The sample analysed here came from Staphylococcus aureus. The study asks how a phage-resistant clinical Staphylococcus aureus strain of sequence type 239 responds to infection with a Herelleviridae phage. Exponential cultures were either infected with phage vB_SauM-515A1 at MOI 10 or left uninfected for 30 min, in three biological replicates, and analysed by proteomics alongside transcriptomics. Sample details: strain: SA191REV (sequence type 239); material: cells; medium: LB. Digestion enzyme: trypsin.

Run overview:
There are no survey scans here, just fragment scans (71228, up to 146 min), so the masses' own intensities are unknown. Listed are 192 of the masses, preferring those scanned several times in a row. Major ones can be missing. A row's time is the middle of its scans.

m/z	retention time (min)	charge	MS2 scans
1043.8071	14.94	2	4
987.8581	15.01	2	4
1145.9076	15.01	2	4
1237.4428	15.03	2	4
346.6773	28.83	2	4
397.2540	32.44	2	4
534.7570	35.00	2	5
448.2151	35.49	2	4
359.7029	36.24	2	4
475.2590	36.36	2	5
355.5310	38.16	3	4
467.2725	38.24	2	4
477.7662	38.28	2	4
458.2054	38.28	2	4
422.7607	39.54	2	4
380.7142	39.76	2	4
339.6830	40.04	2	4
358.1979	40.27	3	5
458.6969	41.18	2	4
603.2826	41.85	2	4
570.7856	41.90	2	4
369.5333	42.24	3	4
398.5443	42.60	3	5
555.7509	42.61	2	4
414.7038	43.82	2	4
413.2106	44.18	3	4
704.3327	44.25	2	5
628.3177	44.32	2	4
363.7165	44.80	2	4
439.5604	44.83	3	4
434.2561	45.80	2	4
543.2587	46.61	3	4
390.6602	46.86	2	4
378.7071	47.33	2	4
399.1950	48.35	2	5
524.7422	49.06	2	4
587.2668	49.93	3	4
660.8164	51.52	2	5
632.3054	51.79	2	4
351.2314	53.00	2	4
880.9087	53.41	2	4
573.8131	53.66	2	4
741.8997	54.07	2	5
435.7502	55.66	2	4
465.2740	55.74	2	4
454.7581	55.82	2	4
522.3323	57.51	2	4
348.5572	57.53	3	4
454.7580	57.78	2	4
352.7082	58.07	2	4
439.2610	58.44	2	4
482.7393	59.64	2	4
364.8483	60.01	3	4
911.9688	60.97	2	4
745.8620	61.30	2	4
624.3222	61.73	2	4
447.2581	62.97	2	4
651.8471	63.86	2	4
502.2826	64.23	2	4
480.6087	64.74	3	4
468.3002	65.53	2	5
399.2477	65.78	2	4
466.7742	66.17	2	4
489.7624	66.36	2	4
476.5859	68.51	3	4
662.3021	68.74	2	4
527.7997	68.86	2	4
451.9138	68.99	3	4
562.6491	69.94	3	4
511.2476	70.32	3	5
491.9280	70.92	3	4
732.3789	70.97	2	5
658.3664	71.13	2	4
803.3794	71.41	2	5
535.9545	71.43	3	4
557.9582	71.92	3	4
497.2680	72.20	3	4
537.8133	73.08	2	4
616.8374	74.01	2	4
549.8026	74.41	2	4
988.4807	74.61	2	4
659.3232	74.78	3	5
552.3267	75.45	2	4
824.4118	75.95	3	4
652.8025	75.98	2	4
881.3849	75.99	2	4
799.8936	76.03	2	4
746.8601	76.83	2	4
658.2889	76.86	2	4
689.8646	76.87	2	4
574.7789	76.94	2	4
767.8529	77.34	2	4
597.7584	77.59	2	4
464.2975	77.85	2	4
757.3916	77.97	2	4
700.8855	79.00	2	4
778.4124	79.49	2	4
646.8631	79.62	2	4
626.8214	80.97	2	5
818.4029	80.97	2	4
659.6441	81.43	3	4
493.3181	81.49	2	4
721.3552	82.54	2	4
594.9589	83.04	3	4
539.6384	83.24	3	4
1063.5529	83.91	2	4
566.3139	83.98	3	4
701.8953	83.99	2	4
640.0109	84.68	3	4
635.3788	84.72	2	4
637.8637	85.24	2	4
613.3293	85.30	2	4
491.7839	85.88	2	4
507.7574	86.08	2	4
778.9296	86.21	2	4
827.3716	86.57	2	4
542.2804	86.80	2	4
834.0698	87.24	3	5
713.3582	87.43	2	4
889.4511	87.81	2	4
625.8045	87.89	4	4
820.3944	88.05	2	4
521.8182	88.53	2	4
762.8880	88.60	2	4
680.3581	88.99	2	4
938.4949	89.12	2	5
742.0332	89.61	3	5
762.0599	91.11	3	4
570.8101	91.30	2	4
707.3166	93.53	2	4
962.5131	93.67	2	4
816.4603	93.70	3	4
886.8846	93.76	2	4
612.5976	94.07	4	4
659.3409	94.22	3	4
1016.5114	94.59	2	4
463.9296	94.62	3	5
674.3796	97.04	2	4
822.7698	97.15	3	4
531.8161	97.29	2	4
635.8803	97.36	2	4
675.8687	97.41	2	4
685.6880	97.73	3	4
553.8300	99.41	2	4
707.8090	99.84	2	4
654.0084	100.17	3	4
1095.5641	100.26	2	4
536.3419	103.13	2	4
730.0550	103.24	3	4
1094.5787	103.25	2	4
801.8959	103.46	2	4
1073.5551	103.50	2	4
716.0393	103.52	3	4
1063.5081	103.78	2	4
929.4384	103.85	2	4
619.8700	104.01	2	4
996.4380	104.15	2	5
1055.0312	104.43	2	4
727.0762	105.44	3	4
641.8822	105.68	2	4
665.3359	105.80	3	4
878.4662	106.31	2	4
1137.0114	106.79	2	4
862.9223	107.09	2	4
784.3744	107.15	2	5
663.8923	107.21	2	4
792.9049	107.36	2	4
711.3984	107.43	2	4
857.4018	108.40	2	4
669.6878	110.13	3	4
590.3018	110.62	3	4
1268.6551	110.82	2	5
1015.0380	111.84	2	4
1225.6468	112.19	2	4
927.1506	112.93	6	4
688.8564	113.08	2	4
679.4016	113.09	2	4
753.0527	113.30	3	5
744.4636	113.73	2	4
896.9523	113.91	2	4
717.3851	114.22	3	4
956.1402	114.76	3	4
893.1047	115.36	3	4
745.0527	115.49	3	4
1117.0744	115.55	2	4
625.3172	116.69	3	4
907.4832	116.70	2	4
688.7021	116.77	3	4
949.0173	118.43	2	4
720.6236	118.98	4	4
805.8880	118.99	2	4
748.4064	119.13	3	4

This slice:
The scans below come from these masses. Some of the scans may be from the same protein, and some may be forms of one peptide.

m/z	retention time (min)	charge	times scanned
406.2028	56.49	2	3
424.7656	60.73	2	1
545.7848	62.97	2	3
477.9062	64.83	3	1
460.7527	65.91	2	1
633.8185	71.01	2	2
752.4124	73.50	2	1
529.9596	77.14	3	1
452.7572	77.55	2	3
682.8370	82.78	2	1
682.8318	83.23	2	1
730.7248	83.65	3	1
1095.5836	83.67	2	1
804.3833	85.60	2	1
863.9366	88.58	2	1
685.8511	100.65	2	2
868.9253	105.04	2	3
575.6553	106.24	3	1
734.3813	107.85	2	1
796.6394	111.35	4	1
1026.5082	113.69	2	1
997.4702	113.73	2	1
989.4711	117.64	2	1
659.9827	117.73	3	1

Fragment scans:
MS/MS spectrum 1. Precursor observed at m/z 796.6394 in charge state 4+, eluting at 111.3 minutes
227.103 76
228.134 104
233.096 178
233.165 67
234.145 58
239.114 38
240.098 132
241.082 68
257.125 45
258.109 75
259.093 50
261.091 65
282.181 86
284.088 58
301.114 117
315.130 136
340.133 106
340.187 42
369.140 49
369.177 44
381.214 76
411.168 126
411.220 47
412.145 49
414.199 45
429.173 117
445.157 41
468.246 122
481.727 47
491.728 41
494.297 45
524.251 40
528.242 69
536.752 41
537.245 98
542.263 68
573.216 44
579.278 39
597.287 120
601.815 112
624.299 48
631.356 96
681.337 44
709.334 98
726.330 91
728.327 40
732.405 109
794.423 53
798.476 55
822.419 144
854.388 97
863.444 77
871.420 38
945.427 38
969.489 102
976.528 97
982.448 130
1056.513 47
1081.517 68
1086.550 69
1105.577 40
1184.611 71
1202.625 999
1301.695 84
Sequences that fit:
#1 EMPALGEEEQQVINGEQVPELMTHLFSK, 99%
Source protein: Glutamate--tRNA ligase (gltX, P67021)
Peaks accounted for: 227.103 = PE internal | 228.134 = QV internal | 233.096 = a2 | 234.145 = y2 | 239.114 = TH internal | 240.098 = EQ-H2O internal | 241.082 = EE-H2O internal | 257.125 = QQ internal | 258.109 = EQ internal | 259.093 = EE internal | 261.091 = b2 | 282.181 = PAL internal | 301.114 = NGE internal | 315.130 = GEQ internal | 340.133 = b3-H2O | 340.187 = PEL internal | 381.214 = y3 | 411.168 = b4-H2O | 414.199 = INGE internal | 429.173 = NGEQ internal | 445.157 = GEEE internal | 468.246 = PALGE internal | 494.297 = y4 | 524.251 = b5-H2O | 542.263 = b5 | 597.287 = PALGEE internal | 601.815 = y10^2 | 631.356 = y5 | 709.334 = PELMTH internal | 728.327 = b7 | 732.405 = y6 | 863.444 = y7 | 976.528 = y8 | 1105.577 = y9 | 1184.611 = y10-H2O | 1202.625 = y10 | 1301.695 = y11

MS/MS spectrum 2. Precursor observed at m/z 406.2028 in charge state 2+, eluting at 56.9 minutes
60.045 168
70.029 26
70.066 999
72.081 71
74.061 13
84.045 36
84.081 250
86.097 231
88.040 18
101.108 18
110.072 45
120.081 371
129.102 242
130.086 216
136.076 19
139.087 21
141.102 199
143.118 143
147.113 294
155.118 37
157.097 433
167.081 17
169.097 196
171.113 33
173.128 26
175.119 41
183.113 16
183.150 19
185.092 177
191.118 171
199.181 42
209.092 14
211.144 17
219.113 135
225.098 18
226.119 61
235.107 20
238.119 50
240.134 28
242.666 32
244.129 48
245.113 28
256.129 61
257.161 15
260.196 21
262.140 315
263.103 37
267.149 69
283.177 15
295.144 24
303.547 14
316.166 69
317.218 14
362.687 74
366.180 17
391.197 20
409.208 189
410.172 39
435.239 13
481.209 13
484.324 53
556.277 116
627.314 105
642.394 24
Sequences that fit:
#1 SPAFFDK, 99%
Source protein: Glutamate--tRNA ligase (gltX, P67021)
Peaks accounted for: 60.045 = a1 | 70.066 = immonium P | 84.081 = immonium K-NH3 | 88.040 = immonium D | 101.108 = immonium K | 120.081 = immonium F | 129.102 = y1-H2O | 130.086 = y1-NH3 | 141.102 = PA-CO internal | 147.113 = y1 | 157.097 = a2 | 167.081 = b2-H2O | 169.097 = PA internal | 185.092 = b2 | 191.118 = AF-CO internal | 219.113 = AF internal | 235.107 = FD-CO internal | 238.119 = b3-H2O | 244.129 = y2-H2O | 245.113 = y2-NH3 | 256.129 = b3 | 262.140 = y2 | 263.103 = FD internal | 267.149 = FF-CO internal | 295.144 = FF internal | 316.166 = PAF internal | 362.687 = y6^2 | 366.180 = AFF internal | 391.197 = y3-H2O | 409.208 = y3 | 410.172 = FFD internal | 481.209 = AFFD internal | 556.277 = y4 | 627.314 = y5

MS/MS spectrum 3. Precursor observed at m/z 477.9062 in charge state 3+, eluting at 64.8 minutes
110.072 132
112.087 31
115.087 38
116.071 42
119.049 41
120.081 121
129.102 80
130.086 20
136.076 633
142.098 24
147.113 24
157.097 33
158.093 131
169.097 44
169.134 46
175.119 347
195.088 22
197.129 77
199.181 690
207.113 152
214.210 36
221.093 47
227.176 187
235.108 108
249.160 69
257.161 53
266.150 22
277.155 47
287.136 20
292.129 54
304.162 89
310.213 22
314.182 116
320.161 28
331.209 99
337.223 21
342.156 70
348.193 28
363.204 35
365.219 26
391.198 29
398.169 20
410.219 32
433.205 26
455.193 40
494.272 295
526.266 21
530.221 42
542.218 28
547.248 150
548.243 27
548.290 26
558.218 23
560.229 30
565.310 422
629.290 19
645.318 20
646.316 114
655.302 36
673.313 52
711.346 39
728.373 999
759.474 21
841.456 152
Sequences that fit:
#1 FGHMSLIVNEER, 99%
Source protein: Glutamate--tRNA ligase (gltX, P67021)
Peaks accounted for: 110.072 = immonium H | 112.087 = immonium R-NH3 | 120.081 = immonium F | 158.093 = y1-NH3 | 175.119 = y1 | 287.136 = y2-NH3 | 304.162 = y2 | 342.156 = b3 | 433.205 = y3 | 530.221 = y4-NH3 | 542.218 = b5-H2O | 547.248 = y4 | 560.229 = b5 | 645.318 = a6 | 646.316 = y5 | 655.302 = b6-H2O | 673.313 = b6
Probably co-isolated: LLYAYGVR (2+, m/z 477.77): 227.176 = b2 | 331.209 = y3 | 494.272 = y4 | 565.310 = y5 | 728.373 = y6 | 841.456 = y7

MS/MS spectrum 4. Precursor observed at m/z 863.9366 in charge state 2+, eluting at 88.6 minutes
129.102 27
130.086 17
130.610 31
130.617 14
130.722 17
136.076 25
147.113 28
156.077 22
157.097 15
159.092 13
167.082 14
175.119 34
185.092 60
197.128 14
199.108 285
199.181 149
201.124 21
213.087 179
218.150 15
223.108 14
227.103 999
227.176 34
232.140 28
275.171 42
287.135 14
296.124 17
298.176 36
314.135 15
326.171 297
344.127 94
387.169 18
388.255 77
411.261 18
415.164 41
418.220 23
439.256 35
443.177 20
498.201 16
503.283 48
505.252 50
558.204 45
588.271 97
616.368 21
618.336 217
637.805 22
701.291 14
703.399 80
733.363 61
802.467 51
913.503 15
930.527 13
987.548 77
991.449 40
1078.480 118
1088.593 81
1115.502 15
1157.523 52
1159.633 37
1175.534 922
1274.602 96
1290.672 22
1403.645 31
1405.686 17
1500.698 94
Sequences that fit:
#1 LIPEVPSEEDLSWGR, 99%
Source protein: Glutamate--tRNA ligase (gltX, P67021)
Peaks accounted for: 157.097 = PS-CO internal | 159.092 = immonium W | 167.082 = PS-H2O internal | 175.119 = y1 | 185.092 = PS internal | 197.128 = VP internal | 199.108 = PE-CO internal | 199.181 = a2 | 201.124 = LS internal | 227.103 = PE internal | 227.176 = b2 | 232.140 = y2 | 296.124 = PSE-H2O internal | 314.135 = PSE internal | 326.171 = PEV internal | 418.220 = y3 | 439.256 = IPEV internal | 443.177 = PSEE internal | 505.252 = y4 | 558.204 = PSEED internal | 588.271 = y10^2 | 618.336 = y5 | 637.805 = y11^2 | 733.363 = y6 | 991.449 = y8 | 1078.480 = y9 | 1157.523 = y10-H2O | 1175.534 = y10 | 1274.602 = y11 | 1403.645 = y12 | 1500.698 = y13

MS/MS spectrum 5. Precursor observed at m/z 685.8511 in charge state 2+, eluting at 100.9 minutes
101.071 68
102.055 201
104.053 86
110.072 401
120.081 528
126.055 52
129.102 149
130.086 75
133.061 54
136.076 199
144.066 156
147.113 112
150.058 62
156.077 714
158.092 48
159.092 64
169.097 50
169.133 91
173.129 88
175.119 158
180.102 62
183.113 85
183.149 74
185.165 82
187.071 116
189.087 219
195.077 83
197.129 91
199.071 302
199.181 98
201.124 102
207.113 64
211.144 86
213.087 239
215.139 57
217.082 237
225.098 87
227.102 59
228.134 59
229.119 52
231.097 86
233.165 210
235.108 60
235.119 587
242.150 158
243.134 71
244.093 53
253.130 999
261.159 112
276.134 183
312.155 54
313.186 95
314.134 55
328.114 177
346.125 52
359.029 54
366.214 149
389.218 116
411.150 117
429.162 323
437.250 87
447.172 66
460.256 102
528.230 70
Sequences that fit:
#1 DTETVFQLALPH, 99%
Source protein: Glutamate--tRNA ligase (gltX, P67021)
Peaks accounted for: 101.071 = immonium Q | 102.055 = immonium E | 110.072 = immonium H | 120.081 = immonium F | 156.077 = y1 | 173.129 = TV-CO internal | 183.113 = TV-H2O internal | 183.149 = LP-CO internal | 189.087 = a2 | 199.071 = b2-H2O | 201.124 = TV internal | 211.144 = LP internal | 213.087 = TE-H2O internal | 217.082 = b2 | 231.097 = TE internal | 235.119 = y2-H2O | 242.150 = QL internal | 253.130 = y2 | 276.134 = FQ internal | 313.186 = QLA internal | 328.114 = b3-H2O | 346.125 = b3 | 366.214 = y3 | 389.218 = FQL internal | 429.162 = b4-H2O | 437.250 = y4 | 447.172 = b4 | 460.256 = FQLA internal | 528.230 = b5-H2O

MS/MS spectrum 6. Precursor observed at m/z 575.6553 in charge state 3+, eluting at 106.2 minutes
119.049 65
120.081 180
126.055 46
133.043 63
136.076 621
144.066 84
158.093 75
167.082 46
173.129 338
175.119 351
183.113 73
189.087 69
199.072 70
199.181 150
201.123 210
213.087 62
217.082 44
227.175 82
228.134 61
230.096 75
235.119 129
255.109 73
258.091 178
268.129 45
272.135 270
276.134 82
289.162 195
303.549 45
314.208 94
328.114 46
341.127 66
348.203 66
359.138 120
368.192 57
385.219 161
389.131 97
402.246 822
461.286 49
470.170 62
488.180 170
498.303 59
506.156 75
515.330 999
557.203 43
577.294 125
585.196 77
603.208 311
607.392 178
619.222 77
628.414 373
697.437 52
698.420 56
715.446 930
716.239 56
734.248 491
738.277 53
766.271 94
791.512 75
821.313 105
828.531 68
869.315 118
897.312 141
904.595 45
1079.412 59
Relative to scan 5, this peptide measures about 354.26 Da heavier. The peaks in common include that scan's b2. Shifted by that mass: scan 5's y2 to 607.392 (y5 here), y4 to 791.512 (y7 here).
Sequences that fit:
#1 DTETVFQLALPHLIK, 90%
Source protein: Glutamate--tRNA ligase (gltX, P67021)
Peaks accounted for: 120.081 = immonium F | 189.087 = a2 | 199.072 = b2-H2O | 217.082 = b2 | 328.114 = b3-H2O | 607.392 = y5 | 791.512 = y7 | 904.595 = y8
Probably co-isolated: MPC[+57.0215]TEDYLSLILNR (3+, m/z 575.62): 175.119 = y1 | 289.162 = y2 | 389.131 = b3 | 402.246 = y3 | 515.330 = y4 | 619.222 = b5 | 628.414 = y5 | 715.446 = y6 | 734.248 = b6 | 828.531 = y7 | 897.312 = b7

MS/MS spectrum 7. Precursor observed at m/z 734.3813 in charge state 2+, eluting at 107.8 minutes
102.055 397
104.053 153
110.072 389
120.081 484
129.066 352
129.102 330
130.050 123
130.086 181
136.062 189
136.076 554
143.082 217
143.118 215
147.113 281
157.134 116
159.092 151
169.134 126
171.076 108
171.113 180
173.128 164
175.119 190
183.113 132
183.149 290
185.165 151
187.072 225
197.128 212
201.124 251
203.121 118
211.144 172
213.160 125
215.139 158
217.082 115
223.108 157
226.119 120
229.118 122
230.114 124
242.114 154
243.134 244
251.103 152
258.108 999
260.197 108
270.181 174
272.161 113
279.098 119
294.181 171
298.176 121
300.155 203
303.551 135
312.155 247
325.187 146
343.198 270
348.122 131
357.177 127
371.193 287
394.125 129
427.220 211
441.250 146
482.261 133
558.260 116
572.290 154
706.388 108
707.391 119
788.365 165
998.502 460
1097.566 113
Sequences that fit:
#1 AGEIVPLSEMFFK, 99%
Source protein: Glutamate--tRNA ligase (gltX, P67021)
Peaks accounted for: 102.055 = immonium E | 104.053 = immonium M | 120.081 = immonium F | 129.066 = b2 | 129.102 = y1-H2O | 130.086 = y1-NH3 | 147.113 = y1 | 230.114 = a3 | 258.108 = b3 | 294.181 = y2 | 298.176 = PLS internal | 300.155 = GEI internal | 343.198 = a4 | 348.122 = SEM internal | 371.193 = b4 | 427.220 = PLSE internal | 441.250 = y3 | 558.260 = PLSEM internal | 572.290 = y4 | 788.365 = y6 | 998.502 = y8 | 1097.566 = y9

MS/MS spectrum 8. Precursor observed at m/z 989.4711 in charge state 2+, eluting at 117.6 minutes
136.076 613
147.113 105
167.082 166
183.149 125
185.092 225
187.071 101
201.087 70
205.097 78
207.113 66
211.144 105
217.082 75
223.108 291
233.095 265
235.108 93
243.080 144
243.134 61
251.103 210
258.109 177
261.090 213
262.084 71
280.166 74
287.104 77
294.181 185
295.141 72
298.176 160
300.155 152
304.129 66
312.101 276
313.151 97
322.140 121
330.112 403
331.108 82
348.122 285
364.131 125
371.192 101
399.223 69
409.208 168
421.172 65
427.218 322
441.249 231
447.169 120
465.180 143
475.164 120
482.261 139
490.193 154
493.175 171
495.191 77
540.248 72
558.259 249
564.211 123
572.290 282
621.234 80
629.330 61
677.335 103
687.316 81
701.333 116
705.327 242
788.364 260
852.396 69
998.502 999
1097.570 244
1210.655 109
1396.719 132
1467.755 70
Compared with scan 7, this peptide measures about 510.18 Da heavier. Recurring here: scan 7's y1, y2, y3, y4, y6, y8 and y9.
Sequences that fit:
#1 EMSYAGEIVPLSEMFFK, 99%
Source protein: Glutamate--tRNA ligase (gltX, P67021)
Peaks accounted for: 136.076 = immonium Y | 147.113 = y1 | 183.149 = PL-CO internal | 187.071 = GE internal | 207.113 = YA-CO internal | 211.144 = PL internal | 217.082 = SE internal | 223.108 = SY-CO internal | 233.095 = a2 | 235.108 = YA internal | 243.080 = b2-H2O | 243.134 = EI internal | 251.103 = SY internal | 258.109 = AGE internal | 261.090 = b2 | 280.166 = PLS-H2O internal | 294.181 = y2 | 298.176 = PLS internal | 300.155 = GEI internal | 304.129 = SYA-H2O internal | 322.140 = SYA internal | 330.112 = b3-H2O | 348.122 = b3 | 371.192 = AGEI internal | 399.223 = GEIV internal | 421.172 = YAGE internal | 427.218 = PLSE internal | 441.249 = y3 | 493.175 = b4-H2O | 495.191 = SEMF internal | 558.259 = PLSEM internal | 564.211 = b5-H2O | 572.290 = y4 | 621.234 = b6-H2O | 701.333 = y5 | 705.327 = PLSEMF internal | 788.364 = y6 | 998.502 = y8 | 1097.570 = y9 | 1210.655 = y10 | 1396.719 = y12 | 1467.755 = y13

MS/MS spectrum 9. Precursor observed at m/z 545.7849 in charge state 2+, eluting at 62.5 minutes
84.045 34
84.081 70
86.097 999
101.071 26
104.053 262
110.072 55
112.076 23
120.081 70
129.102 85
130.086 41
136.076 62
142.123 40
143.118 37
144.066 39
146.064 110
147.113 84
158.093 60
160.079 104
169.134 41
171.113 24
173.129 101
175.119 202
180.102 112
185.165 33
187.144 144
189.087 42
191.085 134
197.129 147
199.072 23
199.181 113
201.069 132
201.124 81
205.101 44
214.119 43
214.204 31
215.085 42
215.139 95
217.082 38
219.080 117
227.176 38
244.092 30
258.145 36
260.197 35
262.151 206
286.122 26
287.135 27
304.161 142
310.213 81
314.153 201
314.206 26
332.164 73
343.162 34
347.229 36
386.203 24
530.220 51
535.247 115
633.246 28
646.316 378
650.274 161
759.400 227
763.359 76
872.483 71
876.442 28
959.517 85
Compared with scan 3, the neutral mass is about 341.14 Da lighter. Recurring here: that scan's y1, y2 and y5. Moved by the same mass: that scan's b5 to 219.080 (b2 here), b6 to 332.164 (b3 here).
Sequences that fit:
#1 MSLIVNEER, 90%
Source protein: Glutamate--tRNA ligase (gltX, P67021)
Peaks accounted for: 84.045 = immonium E-H2O | 86.097 = immonium L/I | 104.053 = immonium M | 158.093 = y1-NH3 | 173.129 = SL-CO internal | 175.119 = y1 | 191.085 = a2 | 199.181 = LI-CO internal | 201.069 = b2-H2O | 201.124 = SL internal | 214.119 = VN internal | 219.080 = b2 | 227.176 = LI internal | 244.092 = NE internal | 287.135 = y2-NH3 | 304.161 = y2 | 314.153 = b3-H2O | 314.206 = SLI internal | 332.164 = b3 | 343.162 = VNE internal | 530.220 = y4-NH3 | 646.316 = y5 | 759.400 = y6 | 872.483 = y7 | 959.517 = y8

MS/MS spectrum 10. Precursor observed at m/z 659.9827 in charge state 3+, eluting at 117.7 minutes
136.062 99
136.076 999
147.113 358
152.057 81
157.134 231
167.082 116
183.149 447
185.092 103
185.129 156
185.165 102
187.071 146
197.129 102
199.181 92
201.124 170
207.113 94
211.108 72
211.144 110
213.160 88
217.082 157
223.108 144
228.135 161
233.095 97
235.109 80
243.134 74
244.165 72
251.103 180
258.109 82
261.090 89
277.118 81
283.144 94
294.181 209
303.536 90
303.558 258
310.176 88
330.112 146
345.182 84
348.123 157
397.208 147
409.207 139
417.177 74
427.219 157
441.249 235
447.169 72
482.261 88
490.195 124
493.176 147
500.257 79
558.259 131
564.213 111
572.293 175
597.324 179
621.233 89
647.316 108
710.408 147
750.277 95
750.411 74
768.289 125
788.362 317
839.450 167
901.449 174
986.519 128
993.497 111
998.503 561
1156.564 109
The same neutral mass as scan 8, in a different charge state and at about the same time. The peaks in common include scan 8's b2, b3, y1, y2, y3, y4, y6 and y8.
Sequences that fit:
#1 EMSYAGEIVPLSEMFFK, 99%
Source protein: Glutamate--tRNA ligase (gltX, P67021)
Peaks accounted for: 136.076 = immonium Y | 147.113 = y1 | 183.149 = PL-CO internal | 185.165 = IV-CO internal | 187.071 = GE internal | 197.129 = VP internal | 201.124 = LS internal | 207.113 = YA-CO internal | 211.144 = PL internal | 213.160 = IV internal | 217.082 = SE internal | 223.108 = SY-CO internal | 233.095 = a2 | 235.109 = YA internal | 243.134 = EI internal | 251.103 = SY internal | 258.109 = AGE internal | 261.090 = b2 | 294.181 = y2 | 330.112 = b3-H2O | 348.123 = b3 | 427.219 = PLSE internal | 441.249 = y3 | 493.176 = b4-H2O | 558.259 = PLSEM internal | 564.213 = b5-H2O | 572.293 = y4 | 597.324 = y10-NH3^2 | 621.233 = b6-H2O | 750.277 = b7-H2O | 768.289 = b7 | 788.362 = y6 | 901.449 = y7 | 998.503 = y8

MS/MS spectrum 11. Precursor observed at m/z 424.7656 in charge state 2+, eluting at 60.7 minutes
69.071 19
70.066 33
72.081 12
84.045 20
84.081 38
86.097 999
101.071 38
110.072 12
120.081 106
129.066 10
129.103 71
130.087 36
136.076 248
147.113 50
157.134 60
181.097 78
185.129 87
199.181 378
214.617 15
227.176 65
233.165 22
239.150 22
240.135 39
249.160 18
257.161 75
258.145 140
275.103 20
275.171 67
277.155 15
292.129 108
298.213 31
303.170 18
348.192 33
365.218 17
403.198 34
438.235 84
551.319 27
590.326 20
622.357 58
Sequences that fit:
#1 LIALYQK, 99%
Source protein: Glutamate--tRNA ligase (gltX, P67021)
Peaks accounted for: 84.045 = immonium Q-NH3 | 84.081 = immonium K-NH3 | 86.097 = immonium L/I | 101.071 = immonium Q | 129.103 = y1-H2O | 130.087 = y1-NH3 | 136.076 = immonium Y | 147.113 = y1 | 157.134 = IA-CO internal | 185.129 = IA internal | 199.181 = a2 | 227.176 = b2 | 249.160 = LY-CO internal | 257.161 = y2-H2O | 258.145 = y2-NH3 | 275.171 = y2 | 277.155 = LY internal | 292.129 = YQ internal | 298.213 = b3 | 303.170 = y5-NH3^2 | 348.192 = ALY internal | 438.235 = y3 | 551.319 = y4 | 622.357 = y5

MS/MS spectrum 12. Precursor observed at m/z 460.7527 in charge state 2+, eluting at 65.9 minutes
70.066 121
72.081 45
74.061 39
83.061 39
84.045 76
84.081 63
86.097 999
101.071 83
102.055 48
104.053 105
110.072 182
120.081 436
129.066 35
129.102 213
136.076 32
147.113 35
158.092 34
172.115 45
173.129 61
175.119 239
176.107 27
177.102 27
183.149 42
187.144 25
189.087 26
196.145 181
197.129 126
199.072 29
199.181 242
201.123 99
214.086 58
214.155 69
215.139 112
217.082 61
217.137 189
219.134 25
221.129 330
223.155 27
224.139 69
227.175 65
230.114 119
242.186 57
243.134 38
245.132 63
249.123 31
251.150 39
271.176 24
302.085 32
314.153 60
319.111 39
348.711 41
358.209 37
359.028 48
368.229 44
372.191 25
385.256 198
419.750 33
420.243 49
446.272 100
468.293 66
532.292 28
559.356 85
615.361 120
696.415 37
Sequences that fit:
#1 QLFM[+15.9949]PIR, 85%
#2 anything else, 15%
Source protein: Glutamate--tRNA ligase (gltX, P67021)
Peaks accounted for: 70.066 = immonium P | 84.045 = immonium Q-NH3 | 86.097 = immonium L/I | 101.071 = a1 | 104.053 = immonium M | 120.081 = immonium F | 158.092 = y1-NH3 | 175.119 = y1 | 214.155 = a2 | 224.139 = b2-H2O | 271.176 = y2-NH3 | 368.229 = y3-NH3 | 372.191 = b3-NH3 | 385.256 = y3 | 468.293 = y4-CH4SO | 532.292 = y4 | 615.361 = y5-CH4SO

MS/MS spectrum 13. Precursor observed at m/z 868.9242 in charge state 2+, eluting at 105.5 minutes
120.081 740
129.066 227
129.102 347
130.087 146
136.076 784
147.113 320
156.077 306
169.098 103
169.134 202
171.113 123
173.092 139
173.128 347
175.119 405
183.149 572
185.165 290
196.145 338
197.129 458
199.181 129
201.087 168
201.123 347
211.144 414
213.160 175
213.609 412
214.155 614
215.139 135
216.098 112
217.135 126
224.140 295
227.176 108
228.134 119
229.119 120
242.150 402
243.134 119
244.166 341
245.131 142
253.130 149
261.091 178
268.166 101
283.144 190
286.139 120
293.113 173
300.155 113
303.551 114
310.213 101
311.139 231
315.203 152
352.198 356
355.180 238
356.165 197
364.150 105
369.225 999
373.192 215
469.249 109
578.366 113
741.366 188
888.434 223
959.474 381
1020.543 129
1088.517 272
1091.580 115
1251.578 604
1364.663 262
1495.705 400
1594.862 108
Sequences that fit:
#1 QIMIYEAFGWEPPR, 99%
Source protein: Glutamate--tRNA ligase (gltX, P67021)
Peaks accounted for: 120.081 = immonium F | 136.076 = immonium Y | 173.092 = EA-CO internal | 175.119 = y1 | 201.087 = EA internal | 214.155 = a2 | 217.135 = IM-CO internal | 224.140 = b2-H2O | 242.150 = b2 | 245.131 = IM internal | 293.113 = YE internal | 352.198 = y3-NH3 | 355.180 = b3-H2O | 356.165 = b3-NH3 | 364.150 = YEA internal | 369.225 = y3 | 373.192 = b3 | 469.249 = b4-NH3 | 741.366 = y6 | 888.434 = y7 | 959.474 = y8 | 1088.517 = y9 | 1251.578 = y10 | 1364.663 = y11 | 1495.705 = y12

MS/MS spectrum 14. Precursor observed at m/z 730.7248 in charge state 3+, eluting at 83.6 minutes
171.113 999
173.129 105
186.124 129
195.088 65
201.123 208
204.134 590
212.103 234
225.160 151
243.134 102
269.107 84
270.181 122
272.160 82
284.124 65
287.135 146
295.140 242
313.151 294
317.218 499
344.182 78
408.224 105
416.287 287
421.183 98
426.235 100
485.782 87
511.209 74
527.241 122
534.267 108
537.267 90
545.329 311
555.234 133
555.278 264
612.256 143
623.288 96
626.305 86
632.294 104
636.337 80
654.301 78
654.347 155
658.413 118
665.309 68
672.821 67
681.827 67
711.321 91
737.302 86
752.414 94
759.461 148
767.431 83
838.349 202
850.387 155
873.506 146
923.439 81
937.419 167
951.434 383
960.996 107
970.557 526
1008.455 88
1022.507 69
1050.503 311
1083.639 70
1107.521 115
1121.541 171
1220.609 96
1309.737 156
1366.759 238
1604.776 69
Sequences that fit:
#1 VAVTGQMHGPELPNTIEVLGK, 99%
Source protein: Glutamate--tRNA ligase (gltX, P67021)
Peaks accounted for: 171.113 = b2 | 173.129 = VT-CO internal | 186.124 = y2-H2O | 195.088 = HG internal | 201.123 = VT internal | 204.134 = y2 | 212.103 = PN internal | 243.134 = EL internal | 269.107 = MH internal | 270.181 = b3 | 272.160 = AVT internal | 284.124 = GPE internal | 287.135 = TGQ internal | 295.140 = PNT-H2O internal | 313.151 = PNT internal | 317.218 = y3 | 344.182 = TIE internal | 416.287 = y4 | 421.183 = HGPE internal | 426.235 = LPNT internal | 485.782 = y9^2 | 545.329 = y5 | 555.278 = PNTIE internal | 654.347 = PNTIEV internal | 658.413 = y6 | 752.414 = y14^2 | 759.461 = y7 | 873.506 = y8 | 960.996 = y18^2 | 970.557 = y9 | 1083.639 = y10 | 1107.521 = b11 | 1220.609 = b12 | 1309.737 = y12 | 1366.759 = y13

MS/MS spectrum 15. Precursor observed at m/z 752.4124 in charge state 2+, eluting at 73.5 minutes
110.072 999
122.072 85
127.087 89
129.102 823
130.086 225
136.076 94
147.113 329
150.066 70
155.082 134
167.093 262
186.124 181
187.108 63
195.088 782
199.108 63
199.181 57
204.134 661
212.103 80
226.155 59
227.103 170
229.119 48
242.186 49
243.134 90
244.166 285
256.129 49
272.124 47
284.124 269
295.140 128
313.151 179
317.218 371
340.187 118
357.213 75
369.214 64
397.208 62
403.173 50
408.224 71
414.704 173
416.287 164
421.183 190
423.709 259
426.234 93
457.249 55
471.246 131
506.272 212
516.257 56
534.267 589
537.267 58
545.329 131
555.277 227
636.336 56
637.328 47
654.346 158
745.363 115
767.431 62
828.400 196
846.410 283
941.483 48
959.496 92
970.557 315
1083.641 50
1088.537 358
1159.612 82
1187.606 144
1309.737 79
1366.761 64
Against scan 14, this peptide measures about 686.34 Da lighter. Recurring here: scan 14's y2, y3, y4, y5, y9, y10, y12 and y13. Moved by the same mass: scan 14's b11 to 421.183 (b4 here), b12 to 534.267 (b5 here).
Sequences that fit:
#1 HGPELPNTIEVLGK, 99%
Source protein: Glutamate--tRNA ligase (gltX, P67021)
Peaks accounted for: 110.072 = immonium H | 127.087 = GP-CO internal | 129.102 = y1-H2O | 130.086 = y1-NH3 | 147.113 = y1 | 155.082 = GP internal | 167.093 = a2 | 186.124 = y2-H2O | 187.108 = y2-NH3 | 195.088 = b2 | 199.108 = PE-CO internal | 204.134 = y2 | 212.103 = PN internal | 227.103 = PE internal | 229.119 = EV internal | 243.134 = EL internal | 284.124 = GPE internal | 295.140 = PNT-H2O internal | 313.151 = PNT internal | 317.218 = y3 | 340.187 = PEL internal | 397.208 = GPEL internal | 403.173 = b4-H2O | 414.704 = b8-H2O^2 | 416.287 = y4 | 421.183 = b4 | 423.709 = b8^2 | 426.234 = LPNT internal | 471.246 = b9-H2O^2 | 506.272 = a5 | 516.257 = b5-H2O | 534.267 = b5 | 545.329 = y5 | 555.277 = PNTIE internal | 654.346 = PNTIEV internal | 745.363 = b7 | 828.400 = b8-H2O | 846.410 = b8 | 941.483 = b9-H2O | 959.496 = b9 | 970.557 = y9 | 1083.641 = y10 | 1088.537 = b10 | 1159.612 = a11 | 1187.606 = b11 | 1309.737 = y12 | 1366.761 = y13

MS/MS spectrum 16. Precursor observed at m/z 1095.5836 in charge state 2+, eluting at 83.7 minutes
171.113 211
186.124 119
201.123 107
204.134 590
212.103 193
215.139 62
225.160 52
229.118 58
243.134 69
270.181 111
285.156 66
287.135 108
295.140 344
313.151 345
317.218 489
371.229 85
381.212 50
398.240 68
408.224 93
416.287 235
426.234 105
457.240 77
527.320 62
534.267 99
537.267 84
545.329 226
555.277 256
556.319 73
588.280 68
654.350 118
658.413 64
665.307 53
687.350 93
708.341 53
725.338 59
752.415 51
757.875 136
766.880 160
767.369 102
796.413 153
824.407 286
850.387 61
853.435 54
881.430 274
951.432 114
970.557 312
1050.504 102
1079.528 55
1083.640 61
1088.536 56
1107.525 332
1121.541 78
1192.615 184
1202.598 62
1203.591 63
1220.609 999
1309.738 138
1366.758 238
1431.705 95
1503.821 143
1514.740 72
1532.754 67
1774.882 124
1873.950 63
The same neutral mass as scan 14, in a different charge state and at about the same time. The peaks in common include that scan's y4, y5, y6, y9, y10, y12, y13 and y14^2.
Sequences that fit:
#1 VAVTGQMHGPELPNTIEVLGK, 99%
Source protein: Glutamate--tRNA ligase (gltX, P67021)
Peaks accounted for: 171.113 = b2 | 186.124 = y2-H2O | 201.123 = VT internal | 204.134 = y2 | 212.103 = PN internal | 215.139 = TI internal | 229.118 = EV internal | 243.134 = EL internal | 270.181 = b3 | 287.135 = TGQ internal | 295.140 = PNT-H2O internal | 313.151 = PNT internal | 317.218 = y3 | 371.229 = b4 | 416.287 = y4 | 426.234 = LPNT internal | 527.320 = y5-H2O | 545.329 = y5 | 555.277 = PNTIE internal | 654.350 = PNTIEV internal | 658.413 = y6 | 687.350 = b7 | 752.415 = y14^2 | 757.875 = b15-H2O^2 | 766.880 = b15^2 | 796.413 = a8 | 824.407 = b8 | 853.435 = a9 | 881.430 = b9 | 970.557 = y9 | 1079.528 = a11 | 1083.640 = y10 | 1107.525 = b11 | 1192.615 = a12 | 1202.598 = b12-H2O | 1203.591 = b12-NH3 | 1220.609 = b12 | 1309.738 = y12 | 1366.758 = y13 | 1431.705 = b14 | 1503.821 = y14 | 1514.740 = b15-H2O | 1532.754 = b15 | 1774.882 = b17 | 1873.950 = b18

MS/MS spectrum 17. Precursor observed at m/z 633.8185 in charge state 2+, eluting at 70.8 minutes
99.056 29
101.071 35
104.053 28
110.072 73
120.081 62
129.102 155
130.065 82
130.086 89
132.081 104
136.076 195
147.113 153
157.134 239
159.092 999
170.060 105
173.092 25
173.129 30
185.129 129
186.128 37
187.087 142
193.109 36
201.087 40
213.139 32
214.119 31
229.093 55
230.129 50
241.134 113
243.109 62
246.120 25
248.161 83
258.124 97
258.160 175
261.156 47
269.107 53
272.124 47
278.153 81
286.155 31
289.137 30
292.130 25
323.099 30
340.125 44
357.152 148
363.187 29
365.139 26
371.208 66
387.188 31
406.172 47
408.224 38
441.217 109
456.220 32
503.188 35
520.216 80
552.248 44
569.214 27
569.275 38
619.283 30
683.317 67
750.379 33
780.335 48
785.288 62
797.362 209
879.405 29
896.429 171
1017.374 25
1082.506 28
Sequences that fit:
#1 LAWVNNQYMK, 99%
Source protein: Glutamate--tRNA ligase (gltX, P67021)
Peaks accounted for: 101.071 = immonium Q | 104.053 = immonium M | 129.102 = y1-H2O | 130.086 = y1-NH3 | 136.076 = immonium Y | 147.113 = y1 | 157.134 = a2 | 159.092 = immonium W | 185.129 = b2 | 214.119 = VN internal | 229.093 = NN internal | 230.129 = AW-CO internal | 243.109 = NQ internal | 258.124 = AW internal | 258.160 = WV-CO internal | 278.153 = y2 | 286.155 = WV internal | 292.130 = QY internal | 357.152 = NNQ internal | 371.208 = b3 | 406.172 = NQY internal | 441.217 = y3 | 456.220 = VNNQ internal | 520.216 = NNQY internal | 552.248 = y4-NH3 | 569.275 = y4 | 683.317 = y5 | 780.335 = y6-NH3 | 797.362 = y6 | 879.405 = y7-NH3 | 896.429 = y7 | 1082.506 = y8
Probably co-isolated: HMNADTDYSIAEAAFNK (3+, m/z 633.28): 261.156 = y2 | 269.107 = b2 | 408.224 = y3 | 569.214 = b5 | 750.379 = y7 | 785.288 = b7

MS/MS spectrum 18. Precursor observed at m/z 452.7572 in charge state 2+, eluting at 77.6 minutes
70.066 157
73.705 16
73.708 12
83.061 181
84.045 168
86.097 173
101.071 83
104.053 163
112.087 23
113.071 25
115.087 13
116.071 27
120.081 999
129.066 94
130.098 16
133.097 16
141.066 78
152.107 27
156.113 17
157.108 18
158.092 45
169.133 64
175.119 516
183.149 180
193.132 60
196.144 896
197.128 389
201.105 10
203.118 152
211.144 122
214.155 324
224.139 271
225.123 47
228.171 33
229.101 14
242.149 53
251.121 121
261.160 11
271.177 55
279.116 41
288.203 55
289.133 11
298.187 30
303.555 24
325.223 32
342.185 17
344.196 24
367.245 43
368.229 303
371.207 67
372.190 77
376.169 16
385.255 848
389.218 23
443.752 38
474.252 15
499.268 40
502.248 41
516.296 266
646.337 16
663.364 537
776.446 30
Relative to scan 12, this peptide measures about 15.99 Da lighter. Recurring here: scan 12's y1 and y3. Shifted by that mass: that scan's y4 to 516.296.
Sequences that fit:
#1 QLFMPIR, 99%
Source protein: Glutamate--tRNA ligase (gltX, P67021)
Peaks accounted for: 70.066 = immonium P | 84.045 = immonium Q-NH3 | 86.097 = immonium L/I | 101.071 = a1 | 104.053 = immonium M | 112.087 = immonium R-NH3 | 120.081 = immonium F | 157.108 = y1-H2O | 158.092 = y1-NH3 | 175.119 = y1 | 183.149 = PI-CO internal | 201.105 = MP-CO internal | 211.144 = PI internal | 214.155 = a2 | 224.139 = b2-H2O | 225.123 = b2-NH3 | 229.101 = MP internal | 242.149 = b2 | 251.121 = FM-CO internal | 261.160 = LF internal | 271.177 = y2-NH3 | 279.116 = FM internal | 288.203 = y2 | 342.185 = MPI internal | 367.245 = y3-H2O | 368.229 = y3-NH3 | 371.207 = b3-H2O | 372.190 = b3-NH3 | 376.169 = FMP internal | 385.255 = y3 | 389.218 = b3 | 443.752 = precursor-H2O^2 | 499.268 = y4-NH3 | 502.248 = b4-H2O | 516.296 = y4 | 646.337 = y5-NH3 | 663.364 = y5 | 776.446 = y6

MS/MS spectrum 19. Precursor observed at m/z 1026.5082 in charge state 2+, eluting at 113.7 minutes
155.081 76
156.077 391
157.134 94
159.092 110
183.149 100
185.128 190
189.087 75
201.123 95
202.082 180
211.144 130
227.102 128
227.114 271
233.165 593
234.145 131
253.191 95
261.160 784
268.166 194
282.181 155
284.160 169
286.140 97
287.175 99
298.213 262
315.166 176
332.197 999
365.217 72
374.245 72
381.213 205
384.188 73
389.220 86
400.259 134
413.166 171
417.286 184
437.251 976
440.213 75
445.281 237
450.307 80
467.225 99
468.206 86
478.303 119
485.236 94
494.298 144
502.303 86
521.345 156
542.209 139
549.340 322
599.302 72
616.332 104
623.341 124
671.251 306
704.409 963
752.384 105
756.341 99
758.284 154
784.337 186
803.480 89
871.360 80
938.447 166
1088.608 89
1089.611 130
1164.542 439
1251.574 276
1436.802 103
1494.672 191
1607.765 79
Sequences that fit:
#1 FIALLGWSPEGEEEIFSK, 90%
Source protein: Glutamate--tRNA ligase (gltX, P67021)
Peaks accounted for: 159.092 = immonium W | 233.165 = a2 | 234.145 = y2 | 261.160 = b2 | 298.213 = IAL internal | 332.197 = b3 | 381.213 = y3 | 413.166 = PEGE internal | 417.286 = a4 | 445.281 = b4 | 494.298 = y4 | 542.209 = PEGEE internal | 623.341 = y5 | 671.251 = PEGEEE internal | 752.384 = y6 | 938.447 = y8 | 1164.542 = y10 | 1251.574 = y11 | 1494.672 = y13 | 1607.765 = y14

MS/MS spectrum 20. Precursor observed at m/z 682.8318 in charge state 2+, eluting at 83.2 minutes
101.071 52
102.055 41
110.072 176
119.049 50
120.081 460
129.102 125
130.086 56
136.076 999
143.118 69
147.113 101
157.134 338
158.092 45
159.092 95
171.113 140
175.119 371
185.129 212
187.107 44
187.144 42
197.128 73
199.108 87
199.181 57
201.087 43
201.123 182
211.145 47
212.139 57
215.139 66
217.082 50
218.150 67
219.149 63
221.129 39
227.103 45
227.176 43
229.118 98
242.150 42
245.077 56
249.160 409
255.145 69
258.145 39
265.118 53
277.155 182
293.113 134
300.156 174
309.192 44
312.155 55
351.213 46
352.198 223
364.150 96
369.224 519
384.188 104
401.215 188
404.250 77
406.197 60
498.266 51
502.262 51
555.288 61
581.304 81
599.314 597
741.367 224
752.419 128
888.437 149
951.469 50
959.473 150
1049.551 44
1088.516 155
Against scan 13, this peptide measures about 372.18 Da lighter. Shared peaks include scan 13's y1, y3, y6, y7, y8 and y9.
Sequences that fit:
#1 IYEAFGWEPPR, 99%
Source protein: Glutamate--tRNA ligase (gltX, P67021)
Peaks accounted for: 102.055 = immonium E | 120.081 = immonium F | 136.076 = immonium Y | 158.092 = y1-NH3 | 159.092 = immonium W | 175.119 = y1 | 199.108 = EP-CO internal | 201.087 = EA internal | 227.103 = EP internal | 249.160 = a2 | 255.145 = y2-NH3 | 265.118 = YE-CO internal | 277.155 = b2 | 293.113 = YE internal | 351.213 = y3-H2O | 352.198 = y3-NH3 | 364.150 = YEA internal | 369.224 = y3 | 406.197 = b3 | 498.266 = y4 | 741.367 = y6 | 888.437 = y7 | 959.473 = y8 | 1088.516 = y9

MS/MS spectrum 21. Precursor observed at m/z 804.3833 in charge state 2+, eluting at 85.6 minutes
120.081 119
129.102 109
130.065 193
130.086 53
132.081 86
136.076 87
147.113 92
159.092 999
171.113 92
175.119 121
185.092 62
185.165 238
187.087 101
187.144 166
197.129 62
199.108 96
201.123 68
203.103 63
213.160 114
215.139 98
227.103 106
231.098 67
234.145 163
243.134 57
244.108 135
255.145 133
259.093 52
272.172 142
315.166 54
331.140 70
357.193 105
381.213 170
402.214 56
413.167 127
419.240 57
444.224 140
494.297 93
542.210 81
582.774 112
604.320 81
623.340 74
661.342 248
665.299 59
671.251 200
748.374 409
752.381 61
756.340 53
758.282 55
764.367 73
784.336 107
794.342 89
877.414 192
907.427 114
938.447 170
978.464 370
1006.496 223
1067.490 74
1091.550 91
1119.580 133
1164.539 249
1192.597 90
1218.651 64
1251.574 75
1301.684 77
Against scan 19, the neutral mass is about 444.25 Da lighter. The peaks in common include scan 19's y2, y3, y4, y5, y6, y8, y10 and y11.
Sequences that fit:
#1 LGWSPEGEEEIFSK, 99%
Source protein: Glutamate--tRNA ligase (gltX, P67021)
Peaks accounted for: 120.081 = immonium F | 129.102 = y1-H2O | 130.086 = y1-NH3 | 147.113 = y1 | 159.092 = immonium W | 171.113 = b2 | 234.145 = y2 | 331.140 = GWS internal | 357.193 = b3 | 381.213 = y3 | 413.167 = PEGE internal | 444.224 = b4 | 494.297 = y4 | 542.210 = PEGEE internal | 582.774 = y10^2 | 623.340 = y5 | 671.251 = PEGEEE internal | 752.381 = y6 | 938.447 = y8 | 1067.490 = y9 | 1164.539 = y10 | 1251.574 = y11

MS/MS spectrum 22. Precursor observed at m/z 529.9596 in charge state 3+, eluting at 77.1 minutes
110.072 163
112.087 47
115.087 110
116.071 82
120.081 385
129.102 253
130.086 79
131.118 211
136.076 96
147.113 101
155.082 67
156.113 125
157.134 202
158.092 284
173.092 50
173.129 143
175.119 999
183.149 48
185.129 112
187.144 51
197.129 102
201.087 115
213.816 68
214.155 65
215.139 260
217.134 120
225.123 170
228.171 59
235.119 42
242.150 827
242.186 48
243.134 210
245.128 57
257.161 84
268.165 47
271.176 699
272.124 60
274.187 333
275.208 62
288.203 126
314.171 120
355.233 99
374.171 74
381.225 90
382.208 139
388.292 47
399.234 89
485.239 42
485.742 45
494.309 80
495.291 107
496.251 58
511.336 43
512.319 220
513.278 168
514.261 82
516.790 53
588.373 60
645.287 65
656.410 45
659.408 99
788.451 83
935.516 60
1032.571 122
Sequences that fit:
#1 LEALEPFEAAEIKK, 99%
Source protein: Glutamate--tRNA ligase (gltX, P67021)
Peaks accounted for: 120.081 = immonium F | 129.102 = y1-H2O | 130.086 = y1-NH3 | 147.113 = y1 | 215.139 = a2 | 225.123 = b2-H2O | 243.134 = b2 | 272.124 = EAA internal | 275.208 = y2 | 314.171 = b3 | 374.171 = EPF internal | 388.292 = y3 | 516.790 = y9^2 | 588.373 = y5 | 645.287 = PFEAAE internal | 659.408 = y6 | 788.451 = y7 | 935.516 = y8 | 1032.571 = y9

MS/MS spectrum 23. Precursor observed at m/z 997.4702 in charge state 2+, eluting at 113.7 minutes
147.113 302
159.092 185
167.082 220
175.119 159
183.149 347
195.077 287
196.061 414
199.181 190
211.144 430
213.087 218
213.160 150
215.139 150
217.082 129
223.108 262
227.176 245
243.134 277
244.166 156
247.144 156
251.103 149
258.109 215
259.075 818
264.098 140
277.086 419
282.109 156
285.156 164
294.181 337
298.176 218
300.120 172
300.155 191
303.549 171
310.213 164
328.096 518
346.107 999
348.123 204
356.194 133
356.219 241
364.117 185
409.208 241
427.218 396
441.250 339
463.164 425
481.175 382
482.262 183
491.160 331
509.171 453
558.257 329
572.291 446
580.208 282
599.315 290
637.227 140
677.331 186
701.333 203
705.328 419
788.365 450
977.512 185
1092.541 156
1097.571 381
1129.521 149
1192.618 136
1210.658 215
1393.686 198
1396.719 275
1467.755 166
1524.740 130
Relative to scan 8, the neutral mass is about 16.00 Da heavier. Shared peaks include scan 8's y3, y4, y5, y6, y9, y10, y12 and y13. Shifted by that mass: that scan's b2 to 277.086, b3 to 364.117.
Sequences that fit:
#1 EM[+15.9949]SYAGEIVPLSEMFFK, 99%
Source protein: Glutamate--tRNA ligase (gltX, P67021)
Peaks accounted for: 147.113 = y1 | 213.087 = b2-CH4SO | 258.109 = AGE internal | 259.075 = b2-H2O | 277.086 = b2 | 294.181 = y2 | 298.176 = PLS internal | 300.120 = b3-CH4SO | 300.155 = GEI internal | 310.213 = IVP internal | 346.107 = b3-H2O | 348.123 = SEM internal | 364.117 = b3 | 427.218 = PLSE internal | 441.250 = y3 | 509.171 = b4-H2O | 558.257 = PLSEM internal | 572.291 = y4 | 580.208 = b5-H2O | 637.227 = b6-H2O | 701.333 = y5 | 705.328 = PLSEMF internal | 788.365 = y6 | 1097.571 = y9 | 1210.658 = y10 | 1396.719 = y12 | 1467.755 = y13

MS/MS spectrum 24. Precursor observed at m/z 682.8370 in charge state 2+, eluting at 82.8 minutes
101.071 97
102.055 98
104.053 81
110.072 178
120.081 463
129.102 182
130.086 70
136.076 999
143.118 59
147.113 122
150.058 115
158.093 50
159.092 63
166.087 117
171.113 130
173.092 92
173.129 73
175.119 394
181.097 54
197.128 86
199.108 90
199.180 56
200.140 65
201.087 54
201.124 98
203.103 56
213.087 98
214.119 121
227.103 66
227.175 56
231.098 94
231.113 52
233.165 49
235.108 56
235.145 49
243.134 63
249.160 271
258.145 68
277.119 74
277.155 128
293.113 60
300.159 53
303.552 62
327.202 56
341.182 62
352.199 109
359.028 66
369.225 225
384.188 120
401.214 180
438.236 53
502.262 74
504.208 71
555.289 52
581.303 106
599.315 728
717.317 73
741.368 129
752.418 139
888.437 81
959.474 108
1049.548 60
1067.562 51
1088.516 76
Same precursor as scan 20 and at about the same time. Shared peaks include that scan's b2, y1, y3, y6, y7, y8 and y9.
Sequences that fit:
#1 IYEAFGWEPPR, 99%
Source protein: Glutamate--tRNA ligase (gltX, P67021)
Peaks accounted for: 102.055 = immonium E | 120.081 = immonium F | 136.076 = immonium Y | 158.093 = y1-NH3 | 159.092 = immonium W | 175.119 = y1 | 249.160 = a2 | 277.155 = b2 | 352.199 = y3-NH3 | 369.225 = y3 | 741.368 = y6 | 888.437 = y7 | 959.474 = y8 | 1088.516 = y9

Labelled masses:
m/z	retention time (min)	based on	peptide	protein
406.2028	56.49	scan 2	SPAFFDK	gltX
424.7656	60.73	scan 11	LIALYQK	gltX
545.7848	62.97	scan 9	MSLIVNEER	gltX
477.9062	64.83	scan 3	FGHMSLIVNEER	gltX
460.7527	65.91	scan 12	QLFM[+15.9949]PIR	gltX
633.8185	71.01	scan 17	LAWVNNQYMK	gltX
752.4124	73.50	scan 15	HGPELPNTIEVLGK	gltX
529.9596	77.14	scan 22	LEALEPFEAAEIKK	gltX
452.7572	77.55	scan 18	QLFMPIR	gltX
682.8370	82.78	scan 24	IYEAFGWEPPR	gltX
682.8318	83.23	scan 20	IYEAFGWEPPR	gltX
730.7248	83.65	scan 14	VAVTGQMHGPELPNTIEVLGK	gltX
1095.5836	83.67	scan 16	VAVTGQMHGPELPNTIEVLGK	gltX
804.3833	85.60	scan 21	LGWSPEGEEEIFSK	gltX
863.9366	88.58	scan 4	LIPEVPSEEDLSWGR	gltX
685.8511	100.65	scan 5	DTETVFQLALPH	gltX
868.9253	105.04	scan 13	QIMIYEAFGWEPPR	gltX
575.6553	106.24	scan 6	DTETVFQLALPHLIK	gltX
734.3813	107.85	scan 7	AGEIVPLSEMFFK	gltX
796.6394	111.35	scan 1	EMPALGEEEQQVINGEQVPELMTHLFSK	gltX
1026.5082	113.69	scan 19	FIALLGWSPEGEEEIFSK	gltX
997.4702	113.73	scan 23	EM[+15.9949]SYAGEIVPLSEMFFK	gltX
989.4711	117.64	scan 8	EMSYAGEIVPLSEMFFK	gltX
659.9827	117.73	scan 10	EMSYAGEIVPLSEMFFK	gltX

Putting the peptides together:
- Scans 1, 2, 3, 4, 5, 6, 7, 8, 9, 10, 11, 12, 13, 14, 15, 16, 17, 18, 19, 20, 21, 22, 23 and 24: 19 peptides of Glutamate--tRNA ligase (gltX, P67021). These scans cover residues 225-250, 280-297, 312-318, 321-330, 333-347, 350-364, 366-431 and 446-473 of its 484 residues.